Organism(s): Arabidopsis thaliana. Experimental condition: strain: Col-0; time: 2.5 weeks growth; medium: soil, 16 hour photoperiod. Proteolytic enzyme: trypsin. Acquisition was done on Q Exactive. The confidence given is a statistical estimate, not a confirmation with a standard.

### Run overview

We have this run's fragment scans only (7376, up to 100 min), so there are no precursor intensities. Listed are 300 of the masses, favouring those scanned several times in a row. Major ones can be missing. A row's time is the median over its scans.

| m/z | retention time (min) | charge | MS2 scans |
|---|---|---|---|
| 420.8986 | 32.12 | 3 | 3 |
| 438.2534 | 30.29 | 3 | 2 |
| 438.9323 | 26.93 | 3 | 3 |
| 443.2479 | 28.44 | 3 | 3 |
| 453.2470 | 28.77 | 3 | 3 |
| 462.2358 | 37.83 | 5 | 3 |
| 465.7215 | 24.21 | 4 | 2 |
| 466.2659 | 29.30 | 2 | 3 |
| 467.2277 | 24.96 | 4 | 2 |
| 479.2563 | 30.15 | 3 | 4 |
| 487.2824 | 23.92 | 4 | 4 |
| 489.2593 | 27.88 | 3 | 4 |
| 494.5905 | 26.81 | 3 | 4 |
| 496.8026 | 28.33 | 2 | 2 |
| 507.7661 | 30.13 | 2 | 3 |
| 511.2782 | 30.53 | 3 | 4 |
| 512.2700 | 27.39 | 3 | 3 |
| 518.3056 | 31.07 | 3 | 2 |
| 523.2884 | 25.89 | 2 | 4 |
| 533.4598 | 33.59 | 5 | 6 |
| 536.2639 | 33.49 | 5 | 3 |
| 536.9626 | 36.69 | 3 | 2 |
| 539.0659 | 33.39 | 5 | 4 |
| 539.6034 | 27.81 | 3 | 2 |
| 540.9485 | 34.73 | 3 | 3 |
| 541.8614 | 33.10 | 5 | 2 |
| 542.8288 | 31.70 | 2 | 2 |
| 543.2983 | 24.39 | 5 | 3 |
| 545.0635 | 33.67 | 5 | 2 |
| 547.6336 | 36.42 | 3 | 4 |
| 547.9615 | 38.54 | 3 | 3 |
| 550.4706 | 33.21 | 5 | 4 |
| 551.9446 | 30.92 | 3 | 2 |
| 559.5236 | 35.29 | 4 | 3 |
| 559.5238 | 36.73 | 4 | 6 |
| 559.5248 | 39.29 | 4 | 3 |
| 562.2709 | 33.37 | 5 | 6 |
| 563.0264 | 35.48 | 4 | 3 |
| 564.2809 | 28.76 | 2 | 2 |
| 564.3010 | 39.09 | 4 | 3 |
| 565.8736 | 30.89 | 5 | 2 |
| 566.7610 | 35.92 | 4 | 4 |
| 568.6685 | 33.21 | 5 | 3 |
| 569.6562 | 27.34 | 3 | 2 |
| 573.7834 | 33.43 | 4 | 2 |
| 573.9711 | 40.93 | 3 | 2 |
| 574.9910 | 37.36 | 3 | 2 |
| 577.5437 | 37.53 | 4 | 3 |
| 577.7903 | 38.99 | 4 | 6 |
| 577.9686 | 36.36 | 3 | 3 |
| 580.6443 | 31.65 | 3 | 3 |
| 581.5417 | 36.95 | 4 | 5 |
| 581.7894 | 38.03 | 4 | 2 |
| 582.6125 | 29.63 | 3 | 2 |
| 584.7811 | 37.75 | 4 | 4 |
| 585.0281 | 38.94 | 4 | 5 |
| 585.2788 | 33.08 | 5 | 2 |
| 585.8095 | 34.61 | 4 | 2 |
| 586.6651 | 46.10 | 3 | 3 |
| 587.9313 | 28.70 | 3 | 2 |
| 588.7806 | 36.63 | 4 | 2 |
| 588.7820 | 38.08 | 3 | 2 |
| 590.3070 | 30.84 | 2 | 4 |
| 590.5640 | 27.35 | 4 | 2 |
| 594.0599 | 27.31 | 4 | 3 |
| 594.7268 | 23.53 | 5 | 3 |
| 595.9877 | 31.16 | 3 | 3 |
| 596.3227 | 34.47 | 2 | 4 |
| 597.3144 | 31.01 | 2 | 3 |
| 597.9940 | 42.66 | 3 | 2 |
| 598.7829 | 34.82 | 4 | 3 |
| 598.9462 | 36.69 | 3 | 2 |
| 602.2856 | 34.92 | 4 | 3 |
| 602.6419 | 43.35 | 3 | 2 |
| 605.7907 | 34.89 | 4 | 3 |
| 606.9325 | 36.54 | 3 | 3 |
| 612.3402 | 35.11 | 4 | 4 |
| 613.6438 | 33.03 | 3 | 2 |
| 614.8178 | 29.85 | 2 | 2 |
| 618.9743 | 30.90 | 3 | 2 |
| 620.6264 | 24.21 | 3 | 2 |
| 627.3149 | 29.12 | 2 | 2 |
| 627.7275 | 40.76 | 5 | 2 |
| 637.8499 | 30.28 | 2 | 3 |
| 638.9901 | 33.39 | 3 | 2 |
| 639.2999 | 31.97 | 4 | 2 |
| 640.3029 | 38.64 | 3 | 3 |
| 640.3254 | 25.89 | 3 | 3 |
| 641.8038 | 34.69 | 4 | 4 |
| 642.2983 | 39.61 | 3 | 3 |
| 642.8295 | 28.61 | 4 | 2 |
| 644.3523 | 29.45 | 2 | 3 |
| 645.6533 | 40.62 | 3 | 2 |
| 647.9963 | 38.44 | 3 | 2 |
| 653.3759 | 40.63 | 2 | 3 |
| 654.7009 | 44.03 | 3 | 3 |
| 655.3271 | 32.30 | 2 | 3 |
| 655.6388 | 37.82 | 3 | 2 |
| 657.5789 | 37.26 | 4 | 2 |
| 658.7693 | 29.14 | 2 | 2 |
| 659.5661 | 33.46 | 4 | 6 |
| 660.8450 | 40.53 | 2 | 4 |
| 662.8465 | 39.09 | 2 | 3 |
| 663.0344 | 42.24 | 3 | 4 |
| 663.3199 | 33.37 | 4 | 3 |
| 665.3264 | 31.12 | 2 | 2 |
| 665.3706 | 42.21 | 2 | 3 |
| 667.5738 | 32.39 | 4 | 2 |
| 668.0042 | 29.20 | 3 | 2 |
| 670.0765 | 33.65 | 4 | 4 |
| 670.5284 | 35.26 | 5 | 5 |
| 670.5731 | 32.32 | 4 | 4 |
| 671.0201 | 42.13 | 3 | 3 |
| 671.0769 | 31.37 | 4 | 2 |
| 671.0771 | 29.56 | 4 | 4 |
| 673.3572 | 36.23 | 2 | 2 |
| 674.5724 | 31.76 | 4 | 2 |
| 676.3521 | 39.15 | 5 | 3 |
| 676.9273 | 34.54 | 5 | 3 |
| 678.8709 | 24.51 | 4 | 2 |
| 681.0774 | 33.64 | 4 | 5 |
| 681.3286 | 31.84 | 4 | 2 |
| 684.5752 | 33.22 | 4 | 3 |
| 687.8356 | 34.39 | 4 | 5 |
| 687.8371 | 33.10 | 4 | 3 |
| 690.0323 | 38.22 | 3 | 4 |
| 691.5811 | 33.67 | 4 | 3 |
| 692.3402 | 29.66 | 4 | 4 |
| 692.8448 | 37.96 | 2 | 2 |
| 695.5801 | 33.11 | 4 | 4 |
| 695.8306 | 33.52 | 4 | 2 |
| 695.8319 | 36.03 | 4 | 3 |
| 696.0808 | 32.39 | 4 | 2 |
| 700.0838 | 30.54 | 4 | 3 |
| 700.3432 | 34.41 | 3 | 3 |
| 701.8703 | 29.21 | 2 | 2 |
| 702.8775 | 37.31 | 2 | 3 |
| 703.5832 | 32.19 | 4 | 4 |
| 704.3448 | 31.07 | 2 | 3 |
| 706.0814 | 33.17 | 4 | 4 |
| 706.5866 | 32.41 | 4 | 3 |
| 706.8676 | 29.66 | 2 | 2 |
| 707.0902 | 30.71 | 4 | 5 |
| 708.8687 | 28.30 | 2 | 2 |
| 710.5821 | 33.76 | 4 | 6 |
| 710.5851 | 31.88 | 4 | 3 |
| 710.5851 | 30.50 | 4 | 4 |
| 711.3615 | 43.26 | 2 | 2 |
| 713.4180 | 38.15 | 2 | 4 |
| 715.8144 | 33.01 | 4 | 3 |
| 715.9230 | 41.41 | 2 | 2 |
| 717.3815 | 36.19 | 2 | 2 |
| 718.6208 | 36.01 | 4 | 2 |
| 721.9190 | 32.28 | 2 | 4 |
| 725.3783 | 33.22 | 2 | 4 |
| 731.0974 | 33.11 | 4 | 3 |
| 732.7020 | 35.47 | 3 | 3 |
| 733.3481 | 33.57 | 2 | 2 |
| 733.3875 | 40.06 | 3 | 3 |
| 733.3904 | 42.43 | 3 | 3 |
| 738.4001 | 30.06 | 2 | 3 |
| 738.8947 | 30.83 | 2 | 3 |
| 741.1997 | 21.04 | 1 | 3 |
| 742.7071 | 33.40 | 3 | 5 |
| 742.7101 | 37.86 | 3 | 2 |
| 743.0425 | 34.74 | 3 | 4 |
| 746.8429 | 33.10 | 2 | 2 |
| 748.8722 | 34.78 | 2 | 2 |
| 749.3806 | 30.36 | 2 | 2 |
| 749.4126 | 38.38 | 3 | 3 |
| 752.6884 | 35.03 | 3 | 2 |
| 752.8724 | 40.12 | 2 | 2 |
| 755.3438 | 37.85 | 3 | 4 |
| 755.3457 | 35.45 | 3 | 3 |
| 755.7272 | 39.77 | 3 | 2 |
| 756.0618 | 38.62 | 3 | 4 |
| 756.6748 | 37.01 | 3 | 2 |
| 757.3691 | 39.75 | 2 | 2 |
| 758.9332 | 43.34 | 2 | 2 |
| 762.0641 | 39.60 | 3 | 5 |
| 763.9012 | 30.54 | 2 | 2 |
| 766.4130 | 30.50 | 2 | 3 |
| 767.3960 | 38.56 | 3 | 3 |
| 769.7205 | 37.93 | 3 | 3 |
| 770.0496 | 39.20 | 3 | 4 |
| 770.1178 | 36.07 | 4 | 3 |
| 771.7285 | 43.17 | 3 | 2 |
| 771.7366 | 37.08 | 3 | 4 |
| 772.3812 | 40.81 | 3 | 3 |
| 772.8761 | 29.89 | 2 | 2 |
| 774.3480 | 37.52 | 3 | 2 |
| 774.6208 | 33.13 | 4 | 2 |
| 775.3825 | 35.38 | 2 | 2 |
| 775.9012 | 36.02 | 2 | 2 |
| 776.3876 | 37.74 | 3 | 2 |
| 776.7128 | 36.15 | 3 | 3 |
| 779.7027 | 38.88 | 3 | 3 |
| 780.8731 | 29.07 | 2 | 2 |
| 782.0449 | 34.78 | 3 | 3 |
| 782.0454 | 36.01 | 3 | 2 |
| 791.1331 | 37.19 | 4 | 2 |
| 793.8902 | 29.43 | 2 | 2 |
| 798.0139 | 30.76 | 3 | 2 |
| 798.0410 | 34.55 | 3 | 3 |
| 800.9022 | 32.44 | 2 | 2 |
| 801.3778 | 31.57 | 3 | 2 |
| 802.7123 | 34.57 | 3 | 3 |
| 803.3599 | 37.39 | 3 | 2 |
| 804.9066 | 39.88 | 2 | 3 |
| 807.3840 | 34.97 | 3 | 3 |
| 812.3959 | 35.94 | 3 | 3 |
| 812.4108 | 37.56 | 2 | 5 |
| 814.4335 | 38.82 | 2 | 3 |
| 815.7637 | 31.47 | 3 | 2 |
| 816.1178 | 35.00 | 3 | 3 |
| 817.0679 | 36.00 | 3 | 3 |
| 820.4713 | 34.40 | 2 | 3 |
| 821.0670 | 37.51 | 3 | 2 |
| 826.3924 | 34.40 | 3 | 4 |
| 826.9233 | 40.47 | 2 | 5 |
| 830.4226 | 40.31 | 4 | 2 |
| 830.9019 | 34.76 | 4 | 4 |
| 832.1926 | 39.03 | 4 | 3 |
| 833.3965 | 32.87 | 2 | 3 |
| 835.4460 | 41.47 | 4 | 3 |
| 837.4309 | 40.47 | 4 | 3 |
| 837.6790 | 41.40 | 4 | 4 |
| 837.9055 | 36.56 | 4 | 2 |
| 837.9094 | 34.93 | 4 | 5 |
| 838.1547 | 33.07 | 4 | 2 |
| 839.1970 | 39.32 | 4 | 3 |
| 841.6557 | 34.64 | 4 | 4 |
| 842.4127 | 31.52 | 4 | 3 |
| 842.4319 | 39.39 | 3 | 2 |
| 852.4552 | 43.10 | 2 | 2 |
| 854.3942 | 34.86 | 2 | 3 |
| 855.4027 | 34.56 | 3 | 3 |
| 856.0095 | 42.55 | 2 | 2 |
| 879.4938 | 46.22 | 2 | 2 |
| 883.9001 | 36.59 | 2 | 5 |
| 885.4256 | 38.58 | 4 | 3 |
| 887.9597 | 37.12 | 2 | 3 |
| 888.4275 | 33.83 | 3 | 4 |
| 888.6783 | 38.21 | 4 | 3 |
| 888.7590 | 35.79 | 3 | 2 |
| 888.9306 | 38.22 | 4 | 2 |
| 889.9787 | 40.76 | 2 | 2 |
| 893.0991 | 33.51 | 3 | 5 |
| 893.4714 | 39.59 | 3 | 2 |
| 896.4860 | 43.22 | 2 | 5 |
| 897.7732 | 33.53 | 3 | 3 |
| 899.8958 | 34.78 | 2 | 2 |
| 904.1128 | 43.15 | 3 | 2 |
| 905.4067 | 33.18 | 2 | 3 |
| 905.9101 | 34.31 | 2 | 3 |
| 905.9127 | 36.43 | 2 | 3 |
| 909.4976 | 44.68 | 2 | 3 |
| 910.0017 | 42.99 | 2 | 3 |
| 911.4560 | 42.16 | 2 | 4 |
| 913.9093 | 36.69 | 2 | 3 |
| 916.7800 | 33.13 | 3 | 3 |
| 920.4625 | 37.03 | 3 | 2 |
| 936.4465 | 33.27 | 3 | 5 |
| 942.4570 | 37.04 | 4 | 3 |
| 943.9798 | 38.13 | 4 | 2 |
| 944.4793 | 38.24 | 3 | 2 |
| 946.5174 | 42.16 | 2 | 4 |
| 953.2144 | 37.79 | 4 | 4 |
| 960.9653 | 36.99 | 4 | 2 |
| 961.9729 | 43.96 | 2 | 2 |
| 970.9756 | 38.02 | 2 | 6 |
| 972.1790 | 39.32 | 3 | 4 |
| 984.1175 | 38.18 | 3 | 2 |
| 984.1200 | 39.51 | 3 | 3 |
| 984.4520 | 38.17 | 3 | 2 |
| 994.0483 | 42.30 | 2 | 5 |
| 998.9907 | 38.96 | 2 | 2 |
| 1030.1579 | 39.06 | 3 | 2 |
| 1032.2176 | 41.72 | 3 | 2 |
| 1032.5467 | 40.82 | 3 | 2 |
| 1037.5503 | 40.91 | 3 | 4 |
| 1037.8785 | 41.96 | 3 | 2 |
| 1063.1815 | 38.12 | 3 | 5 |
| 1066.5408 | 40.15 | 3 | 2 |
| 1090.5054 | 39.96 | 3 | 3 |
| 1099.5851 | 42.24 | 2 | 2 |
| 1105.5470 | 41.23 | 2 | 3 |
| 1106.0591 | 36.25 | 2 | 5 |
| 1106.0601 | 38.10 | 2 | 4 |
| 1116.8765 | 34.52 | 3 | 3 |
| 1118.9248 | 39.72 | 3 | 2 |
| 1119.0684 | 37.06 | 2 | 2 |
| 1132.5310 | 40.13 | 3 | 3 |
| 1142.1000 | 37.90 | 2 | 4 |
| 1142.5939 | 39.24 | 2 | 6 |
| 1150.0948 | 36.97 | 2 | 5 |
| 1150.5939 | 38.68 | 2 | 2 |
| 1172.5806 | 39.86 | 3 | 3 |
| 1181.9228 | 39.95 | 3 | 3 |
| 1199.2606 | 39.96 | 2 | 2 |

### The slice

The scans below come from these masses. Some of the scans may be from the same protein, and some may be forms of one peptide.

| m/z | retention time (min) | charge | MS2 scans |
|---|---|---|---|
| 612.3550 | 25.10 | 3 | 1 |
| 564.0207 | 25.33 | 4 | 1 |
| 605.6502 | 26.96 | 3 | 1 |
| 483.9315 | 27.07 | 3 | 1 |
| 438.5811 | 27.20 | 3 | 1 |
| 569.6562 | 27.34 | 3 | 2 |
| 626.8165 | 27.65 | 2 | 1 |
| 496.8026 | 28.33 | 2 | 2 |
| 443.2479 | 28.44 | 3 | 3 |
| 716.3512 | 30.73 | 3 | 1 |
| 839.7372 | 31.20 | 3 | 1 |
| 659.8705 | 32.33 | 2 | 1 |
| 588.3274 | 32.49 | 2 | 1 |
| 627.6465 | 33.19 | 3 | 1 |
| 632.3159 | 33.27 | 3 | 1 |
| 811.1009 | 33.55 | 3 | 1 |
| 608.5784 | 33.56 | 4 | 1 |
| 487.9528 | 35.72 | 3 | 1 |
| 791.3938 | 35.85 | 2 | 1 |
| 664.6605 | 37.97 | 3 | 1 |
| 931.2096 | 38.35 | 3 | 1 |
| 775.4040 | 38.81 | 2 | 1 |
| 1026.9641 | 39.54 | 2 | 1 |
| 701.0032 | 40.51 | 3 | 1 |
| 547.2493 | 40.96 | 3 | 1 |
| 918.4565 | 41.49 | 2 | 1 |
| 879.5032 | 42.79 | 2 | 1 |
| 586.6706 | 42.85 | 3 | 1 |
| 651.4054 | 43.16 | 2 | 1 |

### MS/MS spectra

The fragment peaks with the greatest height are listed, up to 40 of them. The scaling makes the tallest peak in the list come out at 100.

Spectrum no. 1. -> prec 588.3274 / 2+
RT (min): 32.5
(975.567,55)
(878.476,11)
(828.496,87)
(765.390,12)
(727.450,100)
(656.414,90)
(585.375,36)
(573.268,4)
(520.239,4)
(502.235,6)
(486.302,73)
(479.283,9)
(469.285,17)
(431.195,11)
Identified fragments: y4 at 486.302 | y5 +V at 585.375 | y6 +A at 656.414 | y7 +A at 727.450 | y8 +T at 828.496 | y9 +F at 975.567 | b5 at 520.239 | y4-NH3 at 469.285 | y9-H2O++ at 479.283 | b4-H2O at 431.195 | b5-H2O at 502.235 | b6-H2O at 573.268
Match: AEFTAAVPLTR (prob. 99%)
From: Phosphoglucan, water dikinase, chloroplastic (GWD3, Q6ZY51)

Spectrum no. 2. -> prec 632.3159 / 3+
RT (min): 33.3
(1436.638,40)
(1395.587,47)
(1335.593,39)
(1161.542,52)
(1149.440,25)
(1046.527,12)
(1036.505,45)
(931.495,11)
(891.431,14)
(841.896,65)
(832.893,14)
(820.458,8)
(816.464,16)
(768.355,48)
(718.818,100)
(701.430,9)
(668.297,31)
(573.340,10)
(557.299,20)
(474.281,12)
Identified fragments: y5 at 573.340 | y6 +K at 701.430 | y7 +D at 816.464 | y8 +D at 931.495 | y9 +D at 1046.527 | y10 +D at 1161.542 | y11 +C(+71.04) at 1335.593 | y11++ at 668.297 | y12 +T at 1436.638 | y12++ at 718.818 | y13++ +V at 768.355 | y14++ +F at 841.896 | y15++ +V at 891.431 | y14-H2O++ at 832.893
Match: IVFVTC(+71.04)DDDDKVADIR (prob. 90%)
From: Phosphoglucan, water dikinase, chloroplastic (GWD3, Q6ZY51)

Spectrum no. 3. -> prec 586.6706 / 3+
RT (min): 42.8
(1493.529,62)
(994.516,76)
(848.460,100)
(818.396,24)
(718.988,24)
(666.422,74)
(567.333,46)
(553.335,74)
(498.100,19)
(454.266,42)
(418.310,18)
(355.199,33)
Identified fragments: y8 at 848.460 | b4 at 355.199 | b5 +V at 454.266 | b6 +V at 553.335 | b7 +I at 666.422
Match: VPTGVVIPFGSMELALK (prob. 90%)
From: Phosphoglucan, water dikinase, chloroplastic (GWD3, Q6ZY51)

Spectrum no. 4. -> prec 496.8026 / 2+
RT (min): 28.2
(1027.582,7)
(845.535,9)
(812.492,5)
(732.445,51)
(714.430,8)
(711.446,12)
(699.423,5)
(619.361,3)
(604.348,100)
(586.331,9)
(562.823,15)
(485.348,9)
Identified fragments: y5 at 604.348 | y6 +K at 732.445 | y7 +L at 845.535 | b6 at 699.423
Match: FLKPVNFK (prob. 90%)

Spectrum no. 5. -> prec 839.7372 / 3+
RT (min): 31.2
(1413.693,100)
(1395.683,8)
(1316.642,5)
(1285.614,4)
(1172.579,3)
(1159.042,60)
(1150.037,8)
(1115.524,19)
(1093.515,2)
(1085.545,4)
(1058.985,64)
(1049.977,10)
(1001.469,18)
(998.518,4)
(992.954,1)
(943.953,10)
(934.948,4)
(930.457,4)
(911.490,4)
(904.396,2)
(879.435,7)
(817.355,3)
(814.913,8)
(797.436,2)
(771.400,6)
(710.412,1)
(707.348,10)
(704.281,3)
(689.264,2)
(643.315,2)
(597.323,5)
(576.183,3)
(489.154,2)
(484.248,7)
Identified fragments: y4 at 484.248 | y5 +L at 597.323 | y6 +L at 710.412 | y7 +S at 797.436 | y8 +N at 911.490 | y9 +S at 998.518 | y10 +S at 1085.545 | y11 +S at 1172.579 | y13 +GS at 1316.642 | y14 +P at 1413.693 | y14++ at 707.348 | y15++ +K at 771.400 | y16++ +S at 814.913 | y17++ +E at 879.435 | y18++ +E at 943.953 | y19++ +D at 1001.469 | y20++ +D at 1058.985 | y21++ +I at 1115.524 | y22++ +S at 1159.042 | b18++ at 904.396 | y14-H2O at 1395.683 | y18-H2O++ at 934.948 | y19-NH3++ at 992.954 | y20-H2O++ at 1049.977 | y22-H2O++ at 1150.037
Match: SLSIDDEESKPGSSSSNSLLYSSK (prob. 99%)
From: Phosphoglucan, water dikinase, chloroplastic (GWD3, Q6ZY51)

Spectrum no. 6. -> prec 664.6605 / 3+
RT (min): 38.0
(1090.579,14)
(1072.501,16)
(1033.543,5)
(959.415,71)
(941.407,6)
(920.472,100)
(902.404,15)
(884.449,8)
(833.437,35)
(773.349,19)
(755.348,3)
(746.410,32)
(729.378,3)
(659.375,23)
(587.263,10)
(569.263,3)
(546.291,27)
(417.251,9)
Identified fragments: y3 +EIR at 417.251 | y4 +E at 546.291 | y5 +L at 659.375 | y6 +S at 746.410 | y7 +S at 833.437 | y8 +S at 920.472 | y10 +GI at 1090.579 | b5 at 587.263 | b6 +W at 773.349 | b8 +EG at 959.415 | b9 +I at 1072.501 | y6-NH3 at 729.378 | b5-H2O at 569.263 | b6-H2O at 755.348 | b8-H2O at 941.407
Match: KVDEDWEGISSSLEEIR (prob. 99%)
From: Presequence protease 1, chloroplastic/mitochondrial (PREP1, Q9LJL3)

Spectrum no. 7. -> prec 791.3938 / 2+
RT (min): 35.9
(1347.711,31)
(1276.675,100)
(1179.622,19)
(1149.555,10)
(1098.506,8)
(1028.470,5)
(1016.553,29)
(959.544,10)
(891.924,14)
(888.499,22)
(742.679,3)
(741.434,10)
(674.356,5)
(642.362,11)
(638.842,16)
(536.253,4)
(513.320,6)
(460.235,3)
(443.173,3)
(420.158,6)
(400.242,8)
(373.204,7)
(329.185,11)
Identified fragments: y5 at 513.320 | y6 +E at 642.362 | y7 +V at 741.434 | y8 +F at 888.499 | y9 +A at 959.544 | y10 +G at 1016.553 | y11 +Y at 1179.622 | y12 +P at 1276.675 | y12++ at 638.842 | y13 +A at 1347.711 | y13++ at 674.356 | internal-PYGAF at 536.253
Match: SM(+15.99)APYGAFVEIAPGR (prob. 99%)
From: Polyribonucleotide nucleotidyltransferase 1, chloroplastic (PNP1, Q8GZQ3)

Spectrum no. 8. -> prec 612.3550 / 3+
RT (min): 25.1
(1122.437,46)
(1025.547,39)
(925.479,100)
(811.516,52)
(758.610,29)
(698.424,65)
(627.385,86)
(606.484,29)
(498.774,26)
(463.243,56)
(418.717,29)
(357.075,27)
Identified fragments: y6 at 627.385 | y7 +A at 698.424 | b10 at 925.479 | b10++ at 463.243 | b9-H2O++ at 418.717
Match: KGVDPAASQAVLAPTKPGK (prob. 60%)
From: Translation initiation factor IF-2, chloroplastic (At1g17220, Q9SHI1), if the peptide is right

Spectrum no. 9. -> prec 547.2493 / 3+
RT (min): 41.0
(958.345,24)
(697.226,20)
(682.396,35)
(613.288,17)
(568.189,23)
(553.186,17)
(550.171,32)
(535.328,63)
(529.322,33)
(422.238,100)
Identified fragments: y4 at 422.238 | y5 +L at 535.328 | y6 +F at 682.396 | y10++ at 613.288 | b5 at 568.189 | b6 +E at 697.226 | b8 +NF at 958.345 | b5-H2O at 550.171
Match: EEVGEENFFLFGAK and an aluminium ion in place of three protons (+23.958 Da), position not fixed by the fragments (prob. 40%)
From: Alpha-glucan phosphorylase 1 (PHS1, Q9LIB2), if the peptide is right

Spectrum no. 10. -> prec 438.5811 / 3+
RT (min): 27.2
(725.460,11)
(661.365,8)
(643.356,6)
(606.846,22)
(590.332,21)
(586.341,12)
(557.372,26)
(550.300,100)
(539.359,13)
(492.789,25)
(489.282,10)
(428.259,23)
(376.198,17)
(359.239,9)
Identified fragments: y3 +NSR at 376.198 | y4 +I at 489.282 | y5 +P at 586.341 | y7++ +IR at 428.259 | y8++ +E at 492.789 | y9++ +D at 550.300 | y10++ +L at 606.846
Match: TLDEIRPINSR (prob. 99%)
From: Polyribonucleotide nucleotidyltransferase 1, chloroplastic (PNP1, Q8GZQ3)

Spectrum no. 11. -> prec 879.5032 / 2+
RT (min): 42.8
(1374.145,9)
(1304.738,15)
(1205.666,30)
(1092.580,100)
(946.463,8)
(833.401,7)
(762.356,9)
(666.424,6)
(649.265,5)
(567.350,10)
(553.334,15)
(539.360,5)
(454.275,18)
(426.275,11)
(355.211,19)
The same neutral mass as scan 3, at another charge and at about the same time. Shared peaks include that scan's b5, b6 and b7.
Identified fragments: y10 at 1092.580 | y11 +I at 1205.666 | y12 +V at 1304.738 | b5 at 454.275 | b6 +V at 553.334 | b7 +I at 666.424 | a5 at 426.275 | internal-PTGVVI at 567.350 | internal-PFGSME at 649.265
Match: VPTGVVIPFGSMELALK (prob. 60%)
From: Phosphoglucan, water dikinase, chloroplastic (GWD3, Q6ZY51), if the peptide is right

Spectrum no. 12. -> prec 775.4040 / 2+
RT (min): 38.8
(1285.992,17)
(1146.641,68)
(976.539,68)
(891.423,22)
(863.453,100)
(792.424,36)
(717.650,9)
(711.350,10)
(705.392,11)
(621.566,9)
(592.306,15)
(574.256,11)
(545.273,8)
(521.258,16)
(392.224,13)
Identified fragments: y7 at 792.424 | y8 +A at 863.453 | y9 +I at 976.539 | b5 at 574.256
Match: SRSENIALQTSSTR (prob. 60%)
From: Transcription factor MYB60 (MYB60, Q8GYP5), if the peptide is right

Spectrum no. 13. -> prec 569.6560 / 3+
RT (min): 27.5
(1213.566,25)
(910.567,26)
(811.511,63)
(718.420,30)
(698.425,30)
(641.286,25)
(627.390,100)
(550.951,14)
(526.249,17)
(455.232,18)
Identified fragments: y6 at 627.390 | y7 +A at 698.425 | y8 +L at 811.511 | y9 +V at 910.567 | y15++ at 718.420
Match: GVDPAASQAVLAPTKPGK (prob. 90%)
From: Translation initiation factor IF-2, chloroplastic (At1g17220, Q9SHI1)

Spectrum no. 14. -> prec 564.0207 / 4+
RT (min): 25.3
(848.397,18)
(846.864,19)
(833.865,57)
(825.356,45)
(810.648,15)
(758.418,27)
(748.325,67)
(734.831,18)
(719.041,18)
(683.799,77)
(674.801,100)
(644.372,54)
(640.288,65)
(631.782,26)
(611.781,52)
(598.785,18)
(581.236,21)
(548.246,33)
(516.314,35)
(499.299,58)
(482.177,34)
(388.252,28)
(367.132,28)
Identified fragments: y3 +LQK at 388.252 | y4 +Q at 516.314 | y6 +GA at 644.372 | y7 +N at 758.418 | b3 +DNH at 367.132 | b5 +DV at 581.236 | b11++ at 611.781 | b12++ +G at 640.288 | b13++ +S at 683.799 | b14++ +E at 748.325 | b16++ +NG at 833.865 | b12-NH3++ at 631.782 | b13-H2O++ at 674.801 | b16-NH3++ at 825.356
Match: DNHDVGDDRVVGSENGAQLQK (prob. 99%)
From: Phosphoglucan, water dikinase, chloroplastic (GWD3, Q6ZY51)

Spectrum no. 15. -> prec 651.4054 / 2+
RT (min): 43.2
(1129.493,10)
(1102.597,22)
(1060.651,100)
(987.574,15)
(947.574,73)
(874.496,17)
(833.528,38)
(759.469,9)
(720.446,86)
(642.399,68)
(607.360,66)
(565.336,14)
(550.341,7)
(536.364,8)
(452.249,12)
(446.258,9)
Identified fragments: y4 at 550.341 | y5 +G at 607.360 | y6 +L at 720.446 | y7 +I at 833.528 | y8 +N at 947.574 | y9 +L at 1060.651 | b4-NH3 at 452.249 | b5-NH3 at 565.336 | p-H2O++ at 642.399
Match: QLLNILGIVYR (prob. 99%)
From: Alpha-glucan phosphorylase 1 (PHS1, Q9LIB2)

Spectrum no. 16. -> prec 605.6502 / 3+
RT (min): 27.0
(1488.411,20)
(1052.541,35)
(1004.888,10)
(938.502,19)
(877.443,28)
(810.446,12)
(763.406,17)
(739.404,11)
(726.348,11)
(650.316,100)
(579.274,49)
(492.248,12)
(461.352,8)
Identified fragments: y4 at 492.248 | y5 +S at 579.274 | y6 +A at 650.316 | y7 +I at 763.406 | y8 +N at 877.443 | b7 at 739.404 | b8 +A at 810.446 | b9 +Q at 938.502 | b10 +N at 1052.541
Match: VIKPDADAQNIASSTER (prob. 90%)
From: Pre-mRNA-processing factor 39-1 (PRP39-1, Q93ZR3)

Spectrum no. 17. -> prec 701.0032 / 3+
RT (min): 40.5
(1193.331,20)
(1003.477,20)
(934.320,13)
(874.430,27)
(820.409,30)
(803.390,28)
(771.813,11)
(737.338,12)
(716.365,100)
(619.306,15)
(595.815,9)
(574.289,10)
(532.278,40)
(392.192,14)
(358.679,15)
Identified fragments: y5 at 532.278 | y6 +S at 619.306 | y7 +P at 716.365 | y7++ at 358.679 | y8 +S at 803.390 | y9 +A at 874.430 | y10 +E at 1003.477 | b7 at 820.409 | b5-H2O at 574.289
Match: VLSEYLDMFEASPSPNSSK (prob. 90%)
From: Presequence protease 1, chloroplastic/mitochondrial (PREP1, Q9LJL3)

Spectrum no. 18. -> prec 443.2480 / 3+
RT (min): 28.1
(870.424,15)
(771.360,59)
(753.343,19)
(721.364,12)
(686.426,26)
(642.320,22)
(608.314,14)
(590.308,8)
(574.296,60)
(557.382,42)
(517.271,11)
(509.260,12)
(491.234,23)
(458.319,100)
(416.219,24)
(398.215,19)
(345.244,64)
Identified fragments: y4 at 458.319 | y5 +V at 557.382 | y6 +E at 686.426 | b4 at 416.219 | b6 +PE at 642.320 | b7 +E at 771.360 | b8 +V at 870.424 | b7-H2O at 753.343
Match: KDATPEEVLVAR (prob. 90%)
From: Phosphoglucan, water dikinase, chloroplastic (GWD3, Q6ZY51)

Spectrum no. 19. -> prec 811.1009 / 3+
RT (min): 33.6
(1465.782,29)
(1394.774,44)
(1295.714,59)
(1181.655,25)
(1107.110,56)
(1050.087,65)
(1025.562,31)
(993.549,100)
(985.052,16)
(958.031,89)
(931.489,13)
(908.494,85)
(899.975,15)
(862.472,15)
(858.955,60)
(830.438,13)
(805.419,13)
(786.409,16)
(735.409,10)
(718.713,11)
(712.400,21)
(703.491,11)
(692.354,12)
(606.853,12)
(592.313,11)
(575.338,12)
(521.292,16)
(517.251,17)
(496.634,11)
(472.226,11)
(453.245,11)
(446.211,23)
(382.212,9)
Identified fragments: y5 at 575.338 | y6 +H at 712.400 | y9 +AEI at 1025.562 | y11 +GV at 1181.655 | y12 +N at 1295.714 | y13 +V at 1394.774 | y14 +A at 1465.782 | y16++ +GH at 830.438 | y17++ +G at 858.955 | y18++ +V at 908.494 | y19++ +V at 958.031 | y20++ +A at 993.549 | y21++ +L at 1050.087 | y22++ +N at 1107.110 | b4 at 446.211 | b5 +A at 517.251 | y18-NH3++ at 899.975 | b4-CH4SO at 382.212 | b5-CH4SO at 453.245 | p-NH3+++ at 805.419
Match: M(+15.99)ANLAVVGGHAVNGVAEIHSEIVK (prob. 99%)
From: Alpha-glucan phosphorylase 1 (PHS1, Q9LIB2)

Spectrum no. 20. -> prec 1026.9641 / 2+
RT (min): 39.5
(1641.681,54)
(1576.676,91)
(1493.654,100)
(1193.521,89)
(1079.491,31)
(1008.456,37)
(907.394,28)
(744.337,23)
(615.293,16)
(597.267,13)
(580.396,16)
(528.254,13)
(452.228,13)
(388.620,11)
Identified fragments: y3 +YNR at 452.228 | y4 +Y at 615.293 | y5 +E at 744.337 | y6 +Y at 907.394 | y7 +T at 1008.456 | y8 +A at 1079.491 | y9 +N at 1193.521 | y9++ at 597.267 | y11 +NW at 1493.654
Match: DALIM(+15.99)NWNATYEYYNR (prob. 99%)
From: Alpha-glucan phosphorylase 1 (PHS1, Q9LIB2)

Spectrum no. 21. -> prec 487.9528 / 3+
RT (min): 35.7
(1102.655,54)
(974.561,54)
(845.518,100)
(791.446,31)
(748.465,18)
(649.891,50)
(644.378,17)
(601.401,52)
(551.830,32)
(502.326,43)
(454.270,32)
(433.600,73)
Identified fragments: y4 at 502.326 | y5 +V at 601.401 | y6 +F at 748.465 | y7 +P at 845.518 | y8 +E at 974.561 | y9 +K at 1102.655 | y9++ at 551.830 | y11++ +PV at 649.891 | y11+++ at 433.600 | internal-PVKE at 454.270
Match: YPVKEPFVELLK (prob. 99%)
From: Presequence protease 1, chloroplastic/mitochondrial (PREP1, Q9LJL3)

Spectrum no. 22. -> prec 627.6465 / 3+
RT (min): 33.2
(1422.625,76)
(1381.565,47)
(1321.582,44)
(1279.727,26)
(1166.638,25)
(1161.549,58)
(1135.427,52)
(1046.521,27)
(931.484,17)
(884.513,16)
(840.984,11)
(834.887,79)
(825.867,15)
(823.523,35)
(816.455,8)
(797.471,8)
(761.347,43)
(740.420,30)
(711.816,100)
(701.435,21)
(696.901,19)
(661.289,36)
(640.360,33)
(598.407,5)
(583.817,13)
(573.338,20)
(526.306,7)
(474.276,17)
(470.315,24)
Compared with scan 2, the neutral mass is about 14.01 Da lighter. Shared peaks include scan 2's y5, y6, y7, y8, y9 and y10. Shifted by that mass, divided by the ion's charge: that scan's y11 to 1321.582, y11++ to 661.289, y12 to 1422.625, y12++ to 711.816, y13++ to 761.347.
Identified fragments: y4 at 474.276 | y5 +V at 573.338 | y6 +K at 701.435 | y7 +D at 816.455 | y8 +D at 931.484 | y9 +D at 1046.521 | y10 +D at 1161.549 | y11 +C(+57.02) at 1321.582 | y11++ at 661.289 | y12 +T at 1422.625 | y12++ at 711.816 | y13++ +V at 761.347 | y14++ +F at 834.887 | y14-H2O++ at 825.867
Match: IVFVTC(+57.02)DDDDKVADIR (prob. 99%)
From: Phosphoglucan, water dikinase, chloroplastic (GWD3, Q6ZY51)

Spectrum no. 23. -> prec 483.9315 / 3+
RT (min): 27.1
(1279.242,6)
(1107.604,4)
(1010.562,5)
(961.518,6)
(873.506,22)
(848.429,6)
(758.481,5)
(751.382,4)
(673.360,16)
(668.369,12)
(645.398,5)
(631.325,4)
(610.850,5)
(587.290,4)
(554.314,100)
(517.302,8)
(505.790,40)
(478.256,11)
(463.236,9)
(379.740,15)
Identified fragments: y4 at 517.302 | y5 +K at 645.398 | y6 +L at 758.481 | y6++ at 379.740 | y7 +D at 873.506 | y8 +H at 1010.562 | y8++ at 505.790 | y9 +P at 1107.604 | y9++ at 554.314 | y10++ +I at 610.850 | y11++ +D at 668.369 | b10-NH3++ at 587.290 | p-NH3+++ at 478.256
Match: NDIPHDLKQEIK (prob. 99%)
From: Phosphoglucan, water dikinase, chloroplastic (GWD3, Q6ZY51)

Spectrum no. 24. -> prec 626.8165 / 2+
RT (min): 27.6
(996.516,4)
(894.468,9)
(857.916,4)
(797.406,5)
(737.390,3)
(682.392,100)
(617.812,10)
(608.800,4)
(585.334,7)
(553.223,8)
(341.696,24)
Identified fragments: y5 at 585.334 | y6 +P at 682.392 | y6++ at 341.696 | y7 +D at 797.406 | y8 +P at 894.468 | b5-H2O at 553.223 | p-H2O++ at 617.812
Match: QETPDPPEALR (prob. 90%)
From: Presequence protease 1, chloroplastic/mitochondrial (PREP1, Q9LJL3)

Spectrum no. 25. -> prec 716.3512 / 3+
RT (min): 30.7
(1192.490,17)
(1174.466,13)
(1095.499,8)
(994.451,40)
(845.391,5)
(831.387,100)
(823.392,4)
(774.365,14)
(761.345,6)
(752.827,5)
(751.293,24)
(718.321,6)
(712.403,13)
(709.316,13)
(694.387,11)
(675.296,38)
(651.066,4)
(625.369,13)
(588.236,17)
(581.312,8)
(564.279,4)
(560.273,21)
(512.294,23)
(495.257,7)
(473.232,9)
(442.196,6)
Identified fragments: y6 at 560.273 | y7 +D at 675.296 | y8 +V at 774.365 | y9 +G at 831.387 | y10 +Y at 994.451 | y11 +T at 1095.499 | y14++ +PEN at 718.321 | b6 at 625.369 | b7 +S at 712.403 | y14-H2O++ at 709.316 | y15-H2O++ at 752.827 | y17-NH3++ at 845.391 | b5-NH3 at 495.257 | b7-H2O at 694.387 | internal-PENT at 442.196
Match: IAQQALSPENTYGVDSGGDPK (prob. 90%)
From: Presequence protease 1, chloroplastic/mitochondrial (PREP1, Q9LJL3)

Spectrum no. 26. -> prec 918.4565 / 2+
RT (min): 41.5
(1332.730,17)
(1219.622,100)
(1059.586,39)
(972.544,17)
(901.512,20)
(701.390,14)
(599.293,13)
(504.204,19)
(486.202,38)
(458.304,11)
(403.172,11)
Identified fragments: y4 at 458.304 | y6 +QD at 701.390 | y8 +SL at 901.512 | y9 +A at 972.544 | y10 +S at 1059.586 | y11 +C(+57.02) at 1219.622 | b4 at 504.204 | b4-H2O at 486.202 | b5-H2O at 599.293
Match: (-17.03)-QQYTLC(+57.02)SASLQDIVAR (prob. 90%)
From: Alpha-glucan phosphorylase 1 (PHS1, Q9LIB2)

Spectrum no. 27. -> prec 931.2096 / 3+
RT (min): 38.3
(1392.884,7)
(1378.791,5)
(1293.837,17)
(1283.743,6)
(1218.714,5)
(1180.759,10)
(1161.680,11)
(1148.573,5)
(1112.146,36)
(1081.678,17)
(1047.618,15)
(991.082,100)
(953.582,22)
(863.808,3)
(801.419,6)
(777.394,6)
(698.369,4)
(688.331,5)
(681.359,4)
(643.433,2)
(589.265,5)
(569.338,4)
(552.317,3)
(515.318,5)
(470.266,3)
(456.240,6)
Identified fragments: y5 at 515.318 | y9 at 953.582 | y10 +K at 1081.678 | y11 +V at 1180.759 | y12 +I at 1293.837 | y13 +V at 1392.884 | y19++ at 991.082 | y20++ +L at 1047.618 | y21++ +E at 1112.146 | y22++ +V at 1161.680 | y23++ +N at 1218.714 | b4 at 470.266 | b5 +V at 569.338 | b6 +E at 698.369 | b6-NH3 at 681.359 | internal-PSAFAD at 589.265
Match: ILENVELPSAFADVIVKPVNKPVTAK (prob. 90%)
From: Alpha-glucan phosphorylase 1 (PHS1, Q9LIB2)

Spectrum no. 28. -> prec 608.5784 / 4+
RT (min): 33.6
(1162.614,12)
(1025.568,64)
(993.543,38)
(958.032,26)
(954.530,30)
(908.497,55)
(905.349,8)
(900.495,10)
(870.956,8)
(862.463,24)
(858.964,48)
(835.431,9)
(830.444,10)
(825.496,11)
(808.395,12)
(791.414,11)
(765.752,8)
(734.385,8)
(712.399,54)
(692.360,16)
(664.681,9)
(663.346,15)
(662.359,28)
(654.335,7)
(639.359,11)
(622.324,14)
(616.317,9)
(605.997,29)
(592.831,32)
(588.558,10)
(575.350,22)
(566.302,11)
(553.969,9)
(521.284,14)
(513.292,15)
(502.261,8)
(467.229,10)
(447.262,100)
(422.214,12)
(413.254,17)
The same neutral mass as scan 19, in a different charge state and at about the same time. The peaks in common include that scan's y5, y6, y9, y16++, y17++, y18++, y19++ and y20++.
Identified fragments: y5 at 575.350 | y6 +H at 712.399 | y7 +I at 825.496 | y7++ at 413.254 | y8 +E at 954.530 | y9 +A at 1025.568 | y9++ at 513.292 | y16++ at 830.444 | y16+++ at 553.969 | y17++ +G at 858.964 | y18++ +V at 908.497 | y18+++ at 605.997 | y19++ +V at 958.032 | y20++ +A at 993.543 | b6 at 616.317 | b14++ at 654.335 | y12-H2O++ at 639.359 | internal-HAVN at 422.214 | internal-EIHS at 467.229
Match: M(+15.99)ANLAVVGGHAVNGVAEIHSEIVK (prob. 90%)
From: Alpha-glucan phosphorylase 1 (PHS1, Q9LIB2)

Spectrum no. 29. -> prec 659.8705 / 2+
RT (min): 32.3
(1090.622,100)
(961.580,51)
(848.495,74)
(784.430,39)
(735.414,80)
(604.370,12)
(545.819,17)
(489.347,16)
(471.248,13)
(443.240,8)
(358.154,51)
Identified fragments: y4 at 489.347 | y5 +D at 604.370 | y6 +M at 735.414 | y7 +I at 848.495 | y8 +L at 961.580 | y9 +E at 1090.622 | y9++ at 545.819 | b4 at 471.248
Match: VEELIMDTLKK (prob. 99%)
From: Presequence protease 1, chloroplastic/mitochondrial (PREP1, Q9LJL3)

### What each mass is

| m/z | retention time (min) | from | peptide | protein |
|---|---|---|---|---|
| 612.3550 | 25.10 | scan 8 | KGVDPAASQAVLAPTKPGK (uncertain) | At1g17220, if the peptide is right |
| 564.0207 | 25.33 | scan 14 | DNHDVGDDRVVGSENGAQLQK | GWD3 |
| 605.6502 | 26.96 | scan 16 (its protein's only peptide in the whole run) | VIKPDADAQNIASSTER | PRP39-1 (rests on one peptide) |
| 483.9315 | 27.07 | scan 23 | NDIPHDLKQEIK | GWD3 |
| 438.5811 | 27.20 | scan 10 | TLDEIRPINSR | PNP1 |
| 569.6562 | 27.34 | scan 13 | GVDPAASQAVLAPTKPGK | At1g17220 |
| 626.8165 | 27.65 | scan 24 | QETPDPPEALR | PREP1 |
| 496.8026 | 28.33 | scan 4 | FLKPVNFK | - |
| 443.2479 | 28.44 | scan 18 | KDATPEEVLVAR | GWD3 |
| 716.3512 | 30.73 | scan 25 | IAQQALSPENTYGVDSGGDPK | PREP1 |
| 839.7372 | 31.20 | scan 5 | SLSIDDEESKPGSSSSNSLLYSSK | GWD3 |
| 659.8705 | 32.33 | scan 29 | VEELIMDTLKK | PREP1 |
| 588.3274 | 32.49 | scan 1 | AEFTAAVPLTR | GWD3 |
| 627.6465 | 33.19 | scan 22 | IVFVTC(+57.02)DDDDKVADIR | GWD3 |
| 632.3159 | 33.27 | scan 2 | IVFVTC(+71.04)DDDDKVADIR | GWD3 |
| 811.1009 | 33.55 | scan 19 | M(+15.99)ANLAVVGGHAVNGVAEIHSEIVK | PHS1 |
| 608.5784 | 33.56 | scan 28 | M(+15.99)ANLAVVGGHAVNGVAEIHSEIVK | PHS1 |
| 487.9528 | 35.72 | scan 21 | YPVKEPFVELLK | PREP1 |
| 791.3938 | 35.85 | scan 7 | SM(+15.99)APYGAFVEIAPGR | PNP1 |
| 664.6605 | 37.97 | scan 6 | KVDEDWEGISSSLEEIR | PREP1 |
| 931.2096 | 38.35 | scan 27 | ILENVELPSAFADVIVKPVNKPVTAK | PHS1 |
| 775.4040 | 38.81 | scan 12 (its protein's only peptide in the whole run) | SRSENIALQTSSTR (uncertain) | MYB60, if the peptide is right (rests on one peptide) |
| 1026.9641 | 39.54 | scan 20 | DALIM(+15.99)NWNATYEYYNR | PHS1 |
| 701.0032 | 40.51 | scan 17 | VLSEYLDMFEASPSPNSSK | PREP1 |
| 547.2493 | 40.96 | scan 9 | EEVGEENFFLFGAK with an aluminium ion in place of three protons (+23.958 Da) (unlocalised) (only a guess) | PHS1, if the peptide is right |
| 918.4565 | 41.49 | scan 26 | (-17.03)-QQYTLC(+57.02)SASLQDIVAR | PHS1 |
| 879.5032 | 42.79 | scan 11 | VPTGVVIPFGSMELALK (uncertain) | GWD3, if the peptide is right |
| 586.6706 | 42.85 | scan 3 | VPTGVVIPFGSMELALK | GWD3 |
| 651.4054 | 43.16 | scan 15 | QLLNILGIVYR | PHS1 |

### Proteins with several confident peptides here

- Scans 1, 2, 3, 5, 14, 18, 22 and 23: 7 peptides of Phosphoglucan, water dikinase, chloroplastic (GWD3, Q6ZY51). These scans cover residues 191-211, 333-344, 355-365, 373-384, 769-784, 835-858 and 908-924 of its 1196 residues. Scan 11 may belong here too.
- Scans 6, 17, 21, 24, 25 and 29: 6 peptides of Presequence protease 1, chloroplastic/mitochondrial (PREP1, Q9LJL3). These scans cover residues 175-186, 277-297, 336-354, 461-471, 610-620 and 818-834 of its 1080 residues.
- Scans 7 and 10: 2 peptides of Polyribonucleotide nucleotidyltransferase 1, chloroplastic (PNP1, Q8GZQ3). These scans cover residues 452-462 and 772-786 of its 922 residues.
- Scans 15, 19, 20, 26, 27 and 28: 5 peptides of Alpha-glucan phosphorylase 1 (PHS1, Q9LIB2). These scans cover residues 130-145, 366-381, 501-526, 564-587 and 700-710 of its 962 residues. Scan 9 may belong here too.